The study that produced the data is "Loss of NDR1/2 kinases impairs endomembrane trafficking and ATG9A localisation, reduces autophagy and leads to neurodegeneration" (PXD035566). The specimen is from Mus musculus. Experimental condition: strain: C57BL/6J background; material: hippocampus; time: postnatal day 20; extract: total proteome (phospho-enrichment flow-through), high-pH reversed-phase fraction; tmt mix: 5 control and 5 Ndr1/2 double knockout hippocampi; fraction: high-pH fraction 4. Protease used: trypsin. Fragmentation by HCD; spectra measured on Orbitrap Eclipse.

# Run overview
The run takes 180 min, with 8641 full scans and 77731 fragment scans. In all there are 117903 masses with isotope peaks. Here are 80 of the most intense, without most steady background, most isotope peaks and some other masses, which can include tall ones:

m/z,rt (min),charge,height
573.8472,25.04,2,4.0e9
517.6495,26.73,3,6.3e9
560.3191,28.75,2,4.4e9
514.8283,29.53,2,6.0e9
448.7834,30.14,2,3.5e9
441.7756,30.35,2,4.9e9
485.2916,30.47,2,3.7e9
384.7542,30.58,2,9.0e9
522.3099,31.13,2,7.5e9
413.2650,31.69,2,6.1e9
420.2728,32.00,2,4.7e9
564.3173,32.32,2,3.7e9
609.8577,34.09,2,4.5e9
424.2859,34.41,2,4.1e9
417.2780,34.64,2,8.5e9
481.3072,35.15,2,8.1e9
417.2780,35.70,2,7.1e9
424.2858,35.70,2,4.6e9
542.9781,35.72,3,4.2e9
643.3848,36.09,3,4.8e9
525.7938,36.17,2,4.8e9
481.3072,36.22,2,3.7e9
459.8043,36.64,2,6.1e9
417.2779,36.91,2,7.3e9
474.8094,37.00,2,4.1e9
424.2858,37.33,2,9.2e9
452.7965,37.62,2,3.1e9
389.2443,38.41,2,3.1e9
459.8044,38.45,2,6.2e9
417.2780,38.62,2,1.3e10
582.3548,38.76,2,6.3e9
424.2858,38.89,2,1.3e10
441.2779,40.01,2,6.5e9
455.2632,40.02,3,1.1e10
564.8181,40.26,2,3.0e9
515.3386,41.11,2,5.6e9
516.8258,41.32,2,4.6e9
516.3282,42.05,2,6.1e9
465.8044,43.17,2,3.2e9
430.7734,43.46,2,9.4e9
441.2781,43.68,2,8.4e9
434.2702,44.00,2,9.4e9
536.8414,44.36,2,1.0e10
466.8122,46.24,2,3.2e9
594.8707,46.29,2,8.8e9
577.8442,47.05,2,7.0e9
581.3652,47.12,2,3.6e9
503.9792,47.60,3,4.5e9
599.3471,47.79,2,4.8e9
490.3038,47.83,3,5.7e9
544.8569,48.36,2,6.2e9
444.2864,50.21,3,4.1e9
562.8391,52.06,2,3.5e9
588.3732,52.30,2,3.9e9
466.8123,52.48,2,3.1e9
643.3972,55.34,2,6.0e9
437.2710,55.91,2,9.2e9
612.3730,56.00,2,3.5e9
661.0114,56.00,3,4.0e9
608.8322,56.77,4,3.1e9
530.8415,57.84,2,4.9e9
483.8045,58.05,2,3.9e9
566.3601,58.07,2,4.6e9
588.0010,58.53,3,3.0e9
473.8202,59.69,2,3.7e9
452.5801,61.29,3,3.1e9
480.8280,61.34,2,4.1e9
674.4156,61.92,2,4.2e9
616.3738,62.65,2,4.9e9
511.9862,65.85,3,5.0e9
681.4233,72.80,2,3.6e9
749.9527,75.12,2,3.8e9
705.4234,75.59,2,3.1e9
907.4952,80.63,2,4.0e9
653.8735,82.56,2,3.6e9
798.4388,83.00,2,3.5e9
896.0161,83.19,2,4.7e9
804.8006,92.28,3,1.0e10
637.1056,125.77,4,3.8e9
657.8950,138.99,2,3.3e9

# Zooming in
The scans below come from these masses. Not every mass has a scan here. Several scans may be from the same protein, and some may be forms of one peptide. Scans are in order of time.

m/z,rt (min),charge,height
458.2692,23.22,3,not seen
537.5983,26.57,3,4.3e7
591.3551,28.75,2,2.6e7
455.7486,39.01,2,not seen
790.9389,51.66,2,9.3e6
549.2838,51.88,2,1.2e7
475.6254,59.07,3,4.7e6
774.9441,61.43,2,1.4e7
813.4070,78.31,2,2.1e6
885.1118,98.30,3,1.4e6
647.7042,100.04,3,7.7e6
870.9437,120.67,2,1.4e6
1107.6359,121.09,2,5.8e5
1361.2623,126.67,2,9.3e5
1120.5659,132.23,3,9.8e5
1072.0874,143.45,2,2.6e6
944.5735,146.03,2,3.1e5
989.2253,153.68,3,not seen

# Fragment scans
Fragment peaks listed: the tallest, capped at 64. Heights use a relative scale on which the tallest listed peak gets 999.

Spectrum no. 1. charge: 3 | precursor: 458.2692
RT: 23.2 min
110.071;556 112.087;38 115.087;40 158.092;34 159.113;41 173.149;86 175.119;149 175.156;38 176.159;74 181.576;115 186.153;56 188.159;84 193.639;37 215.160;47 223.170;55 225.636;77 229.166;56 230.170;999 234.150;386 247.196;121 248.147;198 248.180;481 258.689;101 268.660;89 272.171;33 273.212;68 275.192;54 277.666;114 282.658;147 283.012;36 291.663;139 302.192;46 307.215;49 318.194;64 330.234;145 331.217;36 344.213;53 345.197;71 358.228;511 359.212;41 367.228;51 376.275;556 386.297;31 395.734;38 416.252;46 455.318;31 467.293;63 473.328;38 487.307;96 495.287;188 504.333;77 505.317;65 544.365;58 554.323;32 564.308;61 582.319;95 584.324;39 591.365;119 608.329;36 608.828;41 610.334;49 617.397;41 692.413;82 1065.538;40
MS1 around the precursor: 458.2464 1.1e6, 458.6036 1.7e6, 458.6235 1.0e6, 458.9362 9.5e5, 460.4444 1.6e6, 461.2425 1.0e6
Best hit: (tmt)-QHSVTSQK(tmt)
Match probability: 99%
Fragment ions: 230.17 [cleaved tag] | 110.07 [imm. H] | 376.28 [y1] | 358.23 [b1] | 248.15 [b2++] | 495.29 [b2] | 282.66 [b3-H2O++] | 330.23 [a1] | 291.66 [b3++] | 591.37 [y3] | 487.31 [y2-NH3] | 582.32 [b3] | 692.41 [y4] | 504.33 [y2] | 467.29 [a2] | 564.31 [b3-H2O] | 554.32 [a3]

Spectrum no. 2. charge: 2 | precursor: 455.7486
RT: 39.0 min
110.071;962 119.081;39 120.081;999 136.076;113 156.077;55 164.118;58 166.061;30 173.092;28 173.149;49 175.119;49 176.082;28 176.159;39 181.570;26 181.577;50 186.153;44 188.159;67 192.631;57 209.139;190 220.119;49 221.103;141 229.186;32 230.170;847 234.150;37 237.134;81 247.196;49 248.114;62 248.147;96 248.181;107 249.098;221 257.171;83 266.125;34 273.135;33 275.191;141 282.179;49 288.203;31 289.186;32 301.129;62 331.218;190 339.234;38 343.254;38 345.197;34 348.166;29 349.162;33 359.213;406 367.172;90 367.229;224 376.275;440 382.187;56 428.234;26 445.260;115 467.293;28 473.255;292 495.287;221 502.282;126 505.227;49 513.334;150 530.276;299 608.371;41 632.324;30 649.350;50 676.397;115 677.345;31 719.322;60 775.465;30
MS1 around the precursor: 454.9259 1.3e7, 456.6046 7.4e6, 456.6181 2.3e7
Best hit: no peptide assigned

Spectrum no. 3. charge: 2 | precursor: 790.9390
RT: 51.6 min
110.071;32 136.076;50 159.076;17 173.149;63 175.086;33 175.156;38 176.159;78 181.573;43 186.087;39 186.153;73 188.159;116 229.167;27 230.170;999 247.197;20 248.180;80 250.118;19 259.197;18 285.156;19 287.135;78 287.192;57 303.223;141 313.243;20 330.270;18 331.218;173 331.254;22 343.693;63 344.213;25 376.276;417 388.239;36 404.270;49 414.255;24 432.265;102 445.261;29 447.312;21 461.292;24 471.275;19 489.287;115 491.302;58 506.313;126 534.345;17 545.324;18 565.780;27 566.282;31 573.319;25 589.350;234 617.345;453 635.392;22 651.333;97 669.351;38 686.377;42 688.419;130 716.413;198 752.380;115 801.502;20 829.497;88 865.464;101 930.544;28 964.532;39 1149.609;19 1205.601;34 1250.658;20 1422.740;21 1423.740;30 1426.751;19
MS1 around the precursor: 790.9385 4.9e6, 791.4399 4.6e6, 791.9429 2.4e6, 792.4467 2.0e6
Best hit: (tmt)-TTGQVLTC(cam)DK(tmt)
Match probability: 99%
Fragment ions: 230.17 [cleaved tag] | 617.35 [b4] | 376.28 [y1] | 589.35 [a4] | 716.41 [b5] | 331.22 [b1] | 303.22 [a1] | 688.42 [a5] | 752.38 [y4] | 489.29 [b3] | 432.27 [b2] | 865.46 [y5] | 651.33 [y3] | 829.50 [b6] | 287.14 [int(TGQ)] | 491.30 [y2] | 404.27 [a2] | 186.09 [int(GQ)] | 964.53 [y6] | 1205.60 [b9] | 930.54 [b7] | 461.29 [a3] | 414.26 [b2-H2O] | 1250.66 [y9] | 801.50 [a6] | 1149.61 [y8] | 471.28 [b3-H2O] | 285.16 [int(GQV)] | 159.08 [int(TG)]

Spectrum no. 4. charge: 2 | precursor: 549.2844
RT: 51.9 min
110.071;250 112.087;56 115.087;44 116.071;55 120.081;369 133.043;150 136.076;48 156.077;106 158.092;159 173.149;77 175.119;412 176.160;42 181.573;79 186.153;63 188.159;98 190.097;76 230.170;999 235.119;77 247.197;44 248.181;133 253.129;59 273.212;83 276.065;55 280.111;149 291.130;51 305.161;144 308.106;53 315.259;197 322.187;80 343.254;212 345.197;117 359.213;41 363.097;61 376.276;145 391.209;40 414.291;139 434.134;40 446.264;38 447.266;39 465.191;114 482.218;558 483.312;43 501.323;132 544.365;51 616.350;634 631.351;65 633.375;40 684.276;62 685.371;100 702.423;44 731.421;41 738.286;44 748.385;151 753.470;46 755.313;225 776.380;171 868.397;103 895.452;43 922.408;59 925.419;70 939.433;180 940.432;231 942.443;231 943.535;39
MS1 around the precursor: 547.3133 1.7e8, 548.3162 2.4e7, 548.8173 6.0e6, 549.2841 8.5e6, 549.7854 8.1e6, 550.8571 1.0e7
Best hit: (tmt)-IASDC(cam)FR
Match probability: 99%
Fragment ions: 230.17 [cleaved tag] | 616.35 [b4] | 482.22 [y3] | 175.12 [y1] | 120.08 [imm. F] | 755.31 [y6] | 343.25 [b1] | 315.26 [a1] | 776.38 [b5] | 158.09 [y1-NH3] | 748.39 [a5] | 133.04 [imm. C(cam)] | 280.11 [int(C(cam)F-CO)] | 305.16 [y2-NH3] | 414.29 [b2] | 501.32 [b3] | 465.19 [y3-NH3] | 322.19 [y2] | 684.28 [y5] | 363.10 [int(SDC(cam))] | 112.09 [imm. R-NH3] | 276.07 [int(DC(cam))] | 308.11 [int(C(cam)F)] | 738.29 [y6-NH3] | 483.31 [b3-H2O] | 434.13 [int(ASDC(cam))]

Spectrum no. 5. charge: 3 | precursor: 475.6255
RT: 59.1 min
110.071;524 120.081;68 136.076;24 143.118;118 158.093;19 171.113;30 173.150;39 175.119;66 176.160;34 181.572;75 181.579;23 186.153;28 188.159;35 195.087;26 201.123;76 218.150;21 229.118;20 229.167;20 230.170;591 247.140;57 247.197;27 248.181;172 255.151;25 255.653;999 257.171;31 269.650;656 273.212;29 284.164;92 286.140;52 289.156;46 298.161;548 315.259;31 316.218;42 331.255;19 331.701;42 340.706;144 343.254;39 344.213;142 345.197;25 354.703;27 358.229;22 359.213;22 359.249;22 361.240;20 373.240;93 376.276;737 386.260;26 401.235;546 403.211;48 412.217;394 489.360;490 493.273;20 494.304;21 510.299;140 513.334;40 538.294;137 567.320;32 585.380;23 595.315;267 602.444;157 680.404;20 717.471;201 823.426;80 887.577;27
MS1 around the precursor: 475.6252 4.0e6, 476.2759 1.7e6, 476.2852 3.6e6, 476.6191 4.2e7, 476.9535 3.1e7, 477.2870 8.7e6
Best hit: (tmt)-NGHGIDILK(tmt)
Match probability: 99%
Fragment ions: 376.28 [y1] | 269.65 [b3++] | 230.17 [cleaved tag] | 298.16 [b4++] | 401.24 [b2] | 110.07 [imm. H] | 489.36 [y2] | 412.22 [b6++] | 595.32 [b4] | 717.47 [y4] | 602.44 [y3] | 344.21 [b1] | 510.30 [a3] | 538.29 [b3] | 143.12 [int(GI-CO)] | 373.24 [a2] | 823.43 [b6] | 201.12 [int(ID-CO)] | 286.14 [int(GID)] | 403.21 [b6-H2O++] | 289.16 [b4-H2O++] | 316.22 [a1] | 567.32 [a4] | 171.11 [int(GI)] | 354.70 [b5++] | 887.58 [y6] | 195.09 [int(GH)] | 359.25 [y1-NH3] | 229.12 [int(ID)]

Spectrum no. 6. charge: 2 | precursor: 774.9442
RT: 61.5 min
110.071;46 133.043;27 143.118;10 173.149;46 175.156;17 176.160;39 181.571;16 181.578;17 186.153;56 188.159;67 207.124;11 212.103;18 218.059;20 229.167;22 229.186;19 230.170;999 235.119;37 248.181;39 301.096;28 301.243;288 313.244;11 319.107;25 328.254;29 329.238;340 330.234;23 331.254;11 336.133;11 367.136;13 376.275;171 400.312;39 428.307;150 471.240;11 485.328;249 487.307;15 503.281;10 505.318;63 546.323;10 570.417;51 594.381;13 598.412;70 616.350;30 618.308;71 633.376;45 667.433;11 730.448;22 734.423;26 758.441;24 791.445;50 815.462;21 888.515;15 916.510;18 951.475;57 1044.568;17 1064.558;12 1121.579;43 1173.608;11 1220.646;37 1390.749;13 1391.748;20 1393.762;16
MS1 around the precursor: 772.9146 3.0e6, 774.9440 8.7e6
Best hit: (tmt)-VVGIC(cam)GTQEK(tmt)
Match probability: 99%
Fragment ions: 230.17 [cleaved tag] | 329.24 [b1] | 301.24 [a1] | 485.33 [b3] | 376.28 [y1] | 428.31 [b2] | 598.41 [b4] | 505.32 [y2] | 951.48 [y6] | 570.42 [a4] | 791.45 [y5] | 633.38 [y3] | 1121.58 [y8] | 400.31 [a2] | 1220.65 [y9] | 616.35 [y3-NH3] | 301.10 [int(C(cam)GT-H2O)] | 133.04 [imm. C(cam)] | 734.42 [y4] | 319.11 [int(C(cam)GT)] | 758.44 [b5] | 730.45 [a5] | 815.46 [b6] | 218.06 [int(C(cam)G)] | 916.51 [b7] | 1044.57 [b8] | 487.31 [y2-H2O] | 888.52 [a7] | 1064.56 [y7] | 1173.61 [b9]

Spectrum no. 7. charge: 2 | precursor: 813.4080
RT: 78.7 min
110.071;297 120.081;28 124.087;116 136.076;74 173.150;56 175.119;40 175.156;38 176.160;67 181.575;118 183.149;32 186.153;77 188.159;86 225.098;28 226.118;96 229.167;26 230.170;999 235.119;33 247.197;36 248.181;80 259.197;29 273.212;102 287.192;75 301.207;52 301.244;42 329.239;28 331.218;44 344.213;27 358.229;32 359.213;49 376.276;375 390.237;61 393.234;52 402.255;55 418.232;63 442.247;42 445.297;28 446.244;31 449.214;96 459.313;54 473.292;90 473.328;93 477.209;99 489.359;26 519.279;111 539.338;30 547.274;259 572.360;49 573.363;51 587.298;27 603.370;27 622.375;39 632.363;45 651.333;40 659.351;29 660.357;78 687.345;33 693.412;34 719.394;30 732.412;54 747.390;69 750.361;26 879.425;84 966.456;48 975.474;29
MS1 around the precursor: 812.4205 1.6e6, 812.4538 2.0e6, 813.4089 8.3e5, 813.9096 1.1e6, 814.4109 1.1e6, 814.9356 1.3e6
Best hit: (tmt)-GMEISPMC(cam)DK(tmt)
Match probability: 99%
Fragment ions: 230.17 [cleaved tag] | 376.28 [y1] | 547.27 [b3] | 519.28 [a3] | 473.29 [y2-H2O] | 879.43 [y5] | 660.36 [b4] | 287.19 [b1] | 747.39 [b5] | 418.23 [b2] | 390.24 [a2] | 966.46 [y6] | 632.36 [a4] | 651.33 [y3] | 719.39 [a5] | 259.20 [a1] | 975.47 [b7]

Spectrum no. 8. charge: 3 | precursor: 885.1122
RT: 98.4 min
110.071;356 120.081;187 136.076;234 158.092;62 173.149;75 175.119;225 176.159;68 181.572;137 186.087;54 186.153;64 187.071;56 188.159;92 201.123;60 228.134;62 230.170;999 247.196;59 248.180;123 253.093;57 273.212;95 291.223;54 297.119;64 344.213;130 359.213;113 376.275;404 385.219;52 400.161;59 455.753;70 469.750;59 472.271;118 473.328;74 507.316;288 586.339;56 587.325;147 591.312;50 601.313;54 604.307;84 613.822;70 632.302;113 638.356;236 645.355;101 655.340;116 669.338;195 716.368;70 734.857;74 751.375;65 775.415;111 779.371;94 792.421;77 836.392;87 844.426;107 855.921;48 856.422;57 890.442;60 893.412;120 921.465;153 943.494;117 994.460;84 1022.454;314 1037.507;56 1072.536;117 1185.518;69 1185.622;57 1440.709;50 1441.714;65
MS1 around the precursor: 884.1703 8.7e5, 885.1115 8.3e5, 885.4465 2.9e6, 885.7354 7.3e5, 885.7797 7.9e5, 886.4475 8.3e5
Best hit: (tmt)-EFRFEPSSQMIEVQEGQNLR
Match probability: 99%
Fragment ions: 230.17 [cleaved tag] | 175.12 [y1] | 669.34 [b9++] | 120.08 [imm. F] | 921.47 [b5-NH3] | 587.33 [y5] | 1072.54 [y9] | 943.49 [y8] | 359.21 [b1] | 844.43 [y7] | 645.36 [b3-NH3] | 792.42 [b4-NH3] | 734.86 [b10++] | 716.37 [y6] | 158.09 [y1-NH3] | 469.75 [b5++] | 1185.62 [y10] | 856.42 [b12++ M+1] | 385.22 [y3-NH3] | 855.92 [b12++]
Further peaks fit a co-eluting peptide: (tmt)-NQC(cam)FGGEYM(ox)GEVFDHMMK(tmt)/3 at m/z 885.40, with 376.28 [y1] | 472.27 [b2] | 507.32 [y2] | 632.30 [b3] | 638.36 [y3] | 775.42 [y4] | 779.37 [b4] | 836.39 [b5] | 890.44 [y5] | 893.41 [b6] | 1022.45 [b7] | 1037.51 [y6] | 1185.52 [b8]

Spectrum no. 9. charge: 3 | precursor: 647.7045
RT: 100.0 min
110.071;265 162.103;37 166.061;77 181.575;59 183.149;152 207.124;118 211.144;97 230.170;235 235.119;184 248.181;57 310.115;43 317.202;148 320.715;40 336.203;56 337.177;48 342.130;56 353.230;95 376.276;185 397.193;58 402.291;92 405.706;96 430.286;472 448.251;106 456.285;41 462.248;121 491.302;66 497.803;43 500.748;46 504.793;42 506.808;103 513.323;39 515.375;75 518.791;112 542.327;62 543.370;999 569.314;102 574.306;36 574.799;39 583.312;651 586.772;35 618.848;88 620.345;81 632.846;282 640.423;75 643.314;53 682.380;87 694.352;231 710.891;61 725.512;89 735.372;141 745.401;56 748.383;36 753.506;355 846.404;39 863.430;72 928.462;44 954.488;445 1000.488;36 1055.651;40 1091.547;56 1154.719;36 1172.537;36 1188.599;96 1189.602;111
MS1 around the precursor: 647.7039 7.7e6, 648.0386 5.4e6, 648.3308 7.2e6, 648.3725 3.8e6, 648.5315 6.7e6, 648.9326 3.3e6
Best hit: (tmt)-SIIPLPHPVRPEDIE
Match probability: 99%
Fragment ions: 543.37 [b3] | 430.29 [b2] | 954.49 [y8] | 753.51 [b5] | 110.07 [imm. H] | 230.17 [cleaved tag] | 694.35 [int(PVRPED)] | 317.20 [b1] | 1189.60 [y10 M+1] | 1188.60 [y10] | 353.23 [int(PVR)] | 402.29 [a2] | 725.51 [a5] | 515.38 [a3] | 640.42 [b4] | 342.13 [int(PED)] | 1091.55 [y9]
Further peaks fit a co-eluting peptide: (tmt)-DGRDHIIEVVGSSM(ox)PLIGDHQDEDK(tmt)/5 at m/z 648.13, with 376.28 [y1] | 491.30 [y2] | 620.35 [y3] | 735.37 [y4] | 863.43 [y5] | 1000.49 [y6] | 1172.54 [y8]

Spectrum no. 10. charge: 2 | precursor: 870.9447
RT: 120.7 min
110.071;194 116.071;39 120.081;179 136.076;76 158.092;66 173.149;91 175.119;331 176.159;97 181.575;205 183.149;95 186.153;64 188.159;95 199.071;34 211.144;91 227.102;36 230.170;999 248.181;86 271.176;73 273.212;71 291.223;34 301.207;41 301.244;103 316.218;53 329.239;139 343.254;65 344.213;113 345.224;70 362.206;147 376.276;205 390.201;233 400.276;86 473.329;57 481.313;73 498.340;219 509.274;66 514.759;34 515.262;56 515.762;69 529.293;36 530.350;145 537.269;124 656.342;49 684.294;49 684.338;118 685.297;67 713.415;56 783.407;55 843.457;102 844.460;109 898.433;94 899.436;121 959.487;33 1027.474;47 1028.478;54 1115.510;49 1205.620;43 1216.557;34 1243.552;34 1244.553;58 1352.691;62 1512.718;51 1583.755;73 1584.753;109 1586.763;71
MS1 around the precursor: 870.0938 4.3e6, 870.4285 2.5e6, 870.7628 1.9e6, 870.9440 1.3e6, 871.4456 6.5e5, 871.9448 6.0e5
Best hit: (tmt)-C(cam)FFVDESEPLLR
Match probability: 99%
Fragment ions: 230.17 [cleaved tag] | 175.12 [y1] | 390.20 [b1] | 498.34 [y4] | 120.08 [imm. F] | 362.21 [a1] | 537.27 [b2] | 684.34 [b3] | 844.46 [y7 M+1] | 843.46 [y7] | 898.43 [b5] | 271.18 [y2-NH3] | 481.31 [y4-NH3] | 509.27 [a2] | 158.09 [y1-NH3] | 783.41 [b4] | 1028.48 [b6 M+1] | 656.34 [a3] | 1027.47 [b6] | 1243.55 [b8]

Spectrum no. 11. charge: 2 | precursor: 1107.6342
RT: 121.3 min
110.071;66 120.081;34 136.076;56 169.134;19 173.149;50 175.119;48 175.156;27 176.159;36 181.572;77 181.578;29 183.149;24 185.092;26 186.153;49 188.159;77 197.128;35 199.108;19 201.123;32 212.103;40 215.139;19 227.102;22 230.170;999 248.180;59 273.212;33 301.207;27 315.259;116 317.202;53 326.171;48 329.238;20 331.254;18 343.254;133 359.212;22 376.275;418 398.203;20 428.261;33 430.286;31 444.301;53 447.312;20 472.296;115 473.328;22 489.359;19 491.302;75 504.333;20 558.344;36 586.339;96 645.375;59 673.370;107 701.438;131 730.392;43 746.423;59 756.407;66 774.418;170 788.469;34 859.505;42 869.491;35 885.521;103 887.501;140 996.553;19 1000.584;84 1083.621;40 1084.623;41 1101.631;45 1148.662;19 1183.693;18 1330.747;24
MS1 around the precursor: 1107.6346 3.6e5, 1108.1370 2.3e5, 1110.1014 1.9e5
Best hit: (tmt)-LENSTLLTVEPSPLDK(tmt)
Match probability: 99%
Fragment ions: 230.17 [cleaved tag] | 376.28 [y1] | 774.42 [b5] | 887.50 [b6] | 343.25 [b1] | 701.44 [y4] | 315.26 [a1] | 472.30 [b2] | 673.37 [b4] | 885.52 [y6] | 586.34 [b3] | 1000.58 [b7] | 491.30 [y2] | 756.41 [b5-H2O] | 746.42 [a5] | 645.38 [a4] | 444.30 [a2] | 326.17 [int(VEP)] | 1101.63 [b8] | 859.51 [a6] | 1084.62 [b8-H2O M+1] | 1083.62 [b8-H2O] | 558.34 [a3] | 869.49 [b6-H2O] | 197.13 [int(TL-H2O)] | 788.47 [y5] | 201.12 [int(TV)] | 185.09 [int(PS)] | 227.10 [int(EP)] | 996.55 [y7-H2O] | 215.14 [int(TL)] | 199.11 [int(EP-CO)]

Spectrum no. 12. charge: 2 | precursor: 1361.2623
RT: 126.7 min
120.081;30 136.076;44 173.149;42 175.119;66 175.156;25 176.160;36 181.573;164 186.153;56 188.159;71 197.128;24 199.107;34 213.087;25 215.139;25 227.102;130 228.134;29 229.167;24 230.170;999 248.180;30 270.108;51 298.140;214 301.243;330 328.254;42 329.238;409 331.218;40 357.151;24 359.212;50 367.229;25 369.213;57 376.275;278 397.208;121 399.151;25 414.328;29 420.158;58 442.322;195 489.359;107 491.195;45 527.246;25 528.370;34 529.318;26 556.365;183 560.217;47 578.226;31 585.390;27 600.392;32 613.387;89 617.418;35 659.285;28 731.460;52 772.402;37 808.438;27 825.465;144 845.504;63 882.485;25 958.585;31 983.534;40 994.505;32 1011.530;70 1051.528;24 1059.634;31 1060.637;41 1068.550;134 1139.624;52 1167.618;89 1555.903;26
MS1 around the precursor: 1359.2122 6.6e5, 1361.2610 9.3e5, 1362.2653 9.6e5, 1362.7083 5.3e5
Best hit: (tmt)-VLNGPDGEGVPEAVVTLNNQIK(tmt)
Match probability: 99%
Fragment ions: 230.17 [cleaved tag] | 329.24 [b1] | 301.24 [a1] | 376.28 [y1] | 298.14 [int(PEA)] | 442.32 [b2] | 556.37 [b3] | 825.47 [b6] | 1068.55 [b9] | 227.10 [int(PE)] | 397.21 [int(VPEA)] | 489.36 [y2] | 613.39 [b4] | 1167.62 [b10] | 1011.53 [b8] | 845.50 [y5] | 1139.62 [a10] | 731.46 [y4] | 270.11 [int(GPD)] | 1060.64 [y7 M+1] | 983.53 [a8] | 617.42 [y3] | 199.11 [int(PE-CO)] | 528.37 [a3] | 994.51 [b8-NH3] | 600.39 [y3-NH3] | 1059.63 [y7] | 958.59 [y6] | 228.13 [int(LN)] | 414.33 [a2] | 808.44 [b6-NH3] | 585.39 [a4] | 882.49 [b7] | 213.09 [int(PD)] | 215.14 [int(TL)] | 399.15 [int(PDGE)] | 1051.53 [b9-NH3] | 357.15 [int(NNQ)] | 197.13 [int(VP)]

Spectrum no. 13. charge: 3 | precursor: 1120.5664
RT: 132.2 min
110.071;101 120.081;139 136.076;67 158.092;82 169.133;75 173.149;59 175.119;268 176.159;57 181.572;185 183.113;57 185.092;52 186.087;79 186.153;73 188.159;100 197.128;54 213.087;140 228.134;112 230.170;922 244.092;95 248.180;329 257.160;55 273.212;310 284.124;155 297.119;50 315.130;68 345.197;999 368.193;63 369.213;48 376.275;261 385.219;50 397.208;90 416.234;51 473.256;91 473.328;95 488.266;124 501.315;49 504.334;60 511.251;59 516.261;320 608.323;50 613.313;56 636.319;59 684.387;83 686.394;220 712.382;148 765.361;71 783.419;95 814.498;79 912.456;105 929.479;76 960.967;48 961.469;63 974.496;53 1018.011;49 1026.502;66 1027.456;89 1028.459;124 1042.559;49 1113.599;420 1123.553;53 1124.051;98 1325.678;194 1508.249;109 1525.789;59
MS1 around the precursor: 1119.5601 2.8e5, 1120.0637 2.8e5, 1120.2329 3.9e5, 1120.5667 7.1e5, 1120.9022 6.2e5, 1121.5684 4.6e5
Best hit: (tmt)-N(deam)GNPVAENFRVEEFSLPDALNEGQVQVR via the M+1 peak
Match probability: 90%
Fragment ions: 345.20 [b1] | 230.17 [cleaved tag] | 1113.60 [y10] | 516.26 [b3] | 175.12 [y1] | 686.39 [y6] | 1325.68 [y12] | 284.12 [int(PDA)] | 712.38 [b5] | 213.09 [int(PD)] | 120.08 [imm. F] | 488.27 [a3] | 228.13 [int(LN)] | 912.46 [b7] | 1124.05 [b18++ M+1] | 244.09 [int(EN)] | 783.42 [b6] | 397.21 [int(PVAE)] | 684.39 [a5] | 158.09 [y1-NH3] | 186.09 [int(GQ)] | 929.48 [y8] | 169.13 [int(PV-CO)] | 315.13 [int(AEN)] | 1026.50 [b8] | 368.19 [int(GNPV)] | 961.47 [b15++ M+1] | 511.25 [int(PVAEN)] | 1525.79 [y14] | 613.31 [b4] | 257.16 [y2-NH3] | 197.13 [int(PV)] | 1123.55 [b18++] | 185.09 [int(PD-CO)] | 385.22 [y3-NH3] | 297.12 [int(AEN-H2O)] | 501.32 [y4] | 1042.56 [y9] | 960.97 [b15++]

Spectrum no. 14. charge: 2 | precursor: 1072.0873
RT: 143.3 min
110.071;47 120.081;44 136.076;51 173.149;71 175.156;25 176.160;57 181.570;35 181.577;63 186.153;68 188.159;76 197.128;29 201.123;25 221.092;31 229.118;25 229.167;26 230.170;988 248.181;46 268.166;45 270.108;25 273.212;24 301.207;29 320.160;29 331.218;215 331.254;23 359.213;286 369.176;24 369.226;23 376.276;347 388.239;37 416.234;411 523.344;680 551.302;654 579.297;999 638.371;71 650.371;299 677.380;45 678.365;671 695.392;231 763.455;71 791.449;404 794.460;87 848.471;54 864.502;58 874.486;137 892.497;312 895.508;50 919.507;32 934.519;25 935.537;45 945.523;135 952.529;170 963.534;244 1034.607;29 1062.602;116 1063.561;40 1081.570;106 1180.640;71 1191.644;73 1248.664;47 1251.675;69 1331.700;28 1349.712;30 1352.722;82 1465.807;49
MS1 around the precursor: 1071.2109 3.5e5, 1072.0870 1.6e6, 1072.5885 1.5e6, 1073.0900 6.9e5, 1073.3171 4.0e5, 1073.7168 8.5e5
Best hit: (tmt)-EGYVLTAVEGTVGDFK(tmt)
Match probability: 99%
Fragment ions: 579.30 [b3] | 230.17 [cleaved tag] | 523.34 [y2] | 678.37 [b4] | 551.30 [a3] | 416.23 [b2] | 791.45 [b5] | 376.28 [y1] | 892.50 [b6] | 650.37 [a4] | 359.21 [b1] | 963.53 [b7] | 695.39 [y4] | 331.22 [a1] | 952.53 [y7] | 874.49 [b6-H2O] | 945.52 [b7-H2O] | 1062.60 [b8] | 1081.57 [y8] | 794.46 [y5] | 1352.72 [y11] | 1191.64 [b9] | 638.37 [y3] | 763.46 [a5] | 1180.64 [y9] | 1251.68 [y10] | 864.50 [a6] | 136.08 [imm. Y] | 895.51 [y6] | 1465.81 [y12] | 1248.66 [b10] | 677.38 [y4-H2O] | 935.54 [a7] | 120.08 [imm. F] | 388.24 [a2] | 221.09 [int(GY)] | 1349.71 [b11] | 1034.61 [a8] | 320.16 [int(GYV)] | 1331.70 [b11-H2O] | 934.52 [y7-H2O] | 229.12 [int(VE)] | 201.12 [int(TV)]

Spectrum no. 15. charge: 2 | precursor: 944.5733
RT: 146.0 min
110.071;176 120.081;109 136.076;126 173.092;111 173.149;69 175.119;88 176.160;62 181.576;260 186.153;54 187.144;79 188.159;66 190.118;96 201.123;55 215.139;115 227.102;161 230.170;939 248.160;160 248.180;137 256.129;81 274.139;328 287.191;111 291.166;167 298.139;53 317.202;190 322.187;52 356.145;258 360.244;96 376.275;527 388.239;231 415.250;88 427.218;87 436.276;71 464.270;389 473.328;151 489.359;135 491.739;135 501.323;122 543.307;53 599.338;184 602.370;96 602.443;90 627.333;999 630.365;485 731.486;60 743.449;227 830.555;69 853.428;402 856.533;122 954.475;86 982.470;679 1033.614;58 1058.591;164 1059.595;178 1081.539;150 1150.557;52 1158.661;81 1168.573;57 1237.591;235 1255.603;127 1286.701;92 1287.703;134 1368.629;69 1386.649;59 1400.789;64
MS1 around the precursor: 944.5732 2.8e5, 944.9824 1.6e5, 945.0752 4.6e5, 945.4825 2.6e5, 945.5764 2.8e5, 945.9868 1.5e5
Best hit: (tmt)-GTIEILSDVQ(deam)LIK(tmt)
Match probability: 99%
Fragment ions: 230.17 [cleaved tag] | 376.28 [y1] | 630.37 [b4] | 388.24 [b2] | 743.45 [b5] | 1059.60 [b8 M+1] | 1058.59 [b8] | 473.33 [a3] | 489.36 [y2] | 1287.70 [b10 M+1] | 501.32 [b3] | 856.53 [b6] | 287.19 [b1] | 360.24 [a2] | 602.37 [a4] | 1286.70 [b10] | 602.44 [y3] | 830.56 [y5] | 731.49 [y4]

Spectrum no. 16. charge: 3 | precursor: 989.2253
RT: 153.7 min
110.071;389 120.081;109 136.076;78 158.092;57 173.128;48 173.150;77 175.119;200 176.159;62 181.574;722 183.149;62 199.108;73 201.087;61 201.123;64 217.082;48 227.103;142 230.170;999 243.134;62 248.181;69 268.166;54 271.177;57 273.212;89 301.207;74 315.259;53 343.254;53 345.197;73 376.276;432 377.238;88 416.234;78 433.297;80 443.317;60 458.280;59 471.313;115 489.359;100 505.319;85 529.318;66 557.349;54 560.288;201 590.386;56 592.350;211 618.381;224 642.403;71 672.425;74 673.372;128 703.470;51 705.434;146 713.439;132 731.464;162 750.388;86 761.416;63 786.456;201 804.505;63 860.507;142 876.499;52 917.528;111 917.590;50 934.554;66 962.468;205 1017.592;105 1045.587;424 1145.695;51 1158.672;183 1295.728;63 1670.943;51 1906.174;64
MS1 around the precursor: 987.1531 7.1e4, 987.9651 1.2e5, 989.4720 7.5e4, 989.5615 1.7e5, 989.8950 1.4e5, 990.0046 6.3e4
Best hit: (tmt)-AGLFLEGQIHPELEGVEIVISEK(tmt)
Match probability: 99%
Fragment ions: 230.17 [cleaved tag] | 376.28 [y1] | 1045.59 [b8] | 110.07 [imm. H] | 618.38 [b4] | 592.35 [y3] | 1158.67 [b9] | 731.46 [b5] | 705.43 [y4] | 860.51 [b6] | 471.31 [b3] | 917.53 [b7] | 120.08 [imm. F] | 1017.59 [a8] | 273.21 [a1] | 505.32 [y2] | 301.21 [b1] | 804.51 [y5] | 1295.73 [b10] | 761.42 [b12++] | 443.32 [a3] | 590.39 [a4] | 703.47 [a5] | 1670.94 [y13] | 1145.70 [y8] | 917.59 [y6]

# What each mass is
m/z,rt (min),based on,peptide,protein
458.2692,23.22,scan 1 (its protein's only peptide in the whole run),(tmt)-QHSVTSQK(tmt),Bod1l (rests on one peptide)
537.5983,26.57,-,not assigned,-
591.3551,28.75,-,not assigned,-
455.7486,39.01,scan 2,not assigned,-
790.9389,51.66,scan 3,(tmt)-TTGQVLTC(cam)DK(tmt),Tnfrsf21
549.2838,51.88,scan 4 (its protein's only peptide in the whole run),(tmt)-IASDC(cam)FR,Nxt2 (or a close relative) (rests on one peptide)
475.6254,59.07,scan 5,(tmt)-NGHGIDILK(tmt),Tnfrsf21
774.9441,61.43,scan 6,(tmt)-VVGIC(cam)GTQEK(tmt),Ptgr2
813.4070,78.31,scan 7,(tmt)-GMEISPMC(cam)DK(tmt),Pde4b (or a close relative)
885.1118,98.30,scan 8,(tmt)-EFRFEPSSQMIEVQEGQNLR,Nomo1
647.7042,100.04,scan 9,(tmt)-SIIPLPHPVRPEDIE,Naa20
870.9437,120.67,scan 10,(tmt)-C(cam)FFVDESEPLLR,Tnfrsf21
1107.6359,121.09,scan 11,(tmt)-LENSTLLTVEPSPLDK(tmt),Tnfrsf21
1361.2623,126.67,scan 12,(tmt)-VLNGPDGEGVPEAVVTLNNQIK(tmt),Nomo1
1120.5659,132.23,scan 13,(tmt)-N(deam)GNPVAENFRVEEFSLPDALNEGQVQVR via the M+1 peak,Ptgr2
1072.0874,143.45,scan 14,(tmt)-EGYVLTAVEGTVGDFK(tmt),Nomo1
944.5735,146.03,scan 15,(tmt)-GTIEILSDVQ(deam)LIK(tmt),Rplp0
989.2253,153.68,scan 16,(tmt)-AGLFLEGQIHPELEGVEIVISEK(tmt),Nomo1

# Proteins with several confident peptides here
- Scans 3, 5, 10 and 11: 4 peptides of Tumor necrosis factor receptor superfamily member 21 (Tnfrsf21, Q9EPU5). These scans cover residues 60-69, 412-420, 530-545 and 548-559 of its 655 residues.
- Scans 6 and 13: 2 peptides of Prostaglandin reductase 2 (Ptgr2, Q8VDQ1). These scans cover residues 15-42 and 183-192 of its 351 residues.
- Scans 8, 12, 14 and 16: 4 peptides of BOS complex subunit NOMO1 (Nomo1, Q6GQT9). These scans cover residues 327-348, 791-813, 848-863 and 924-943 of its 1214 residues.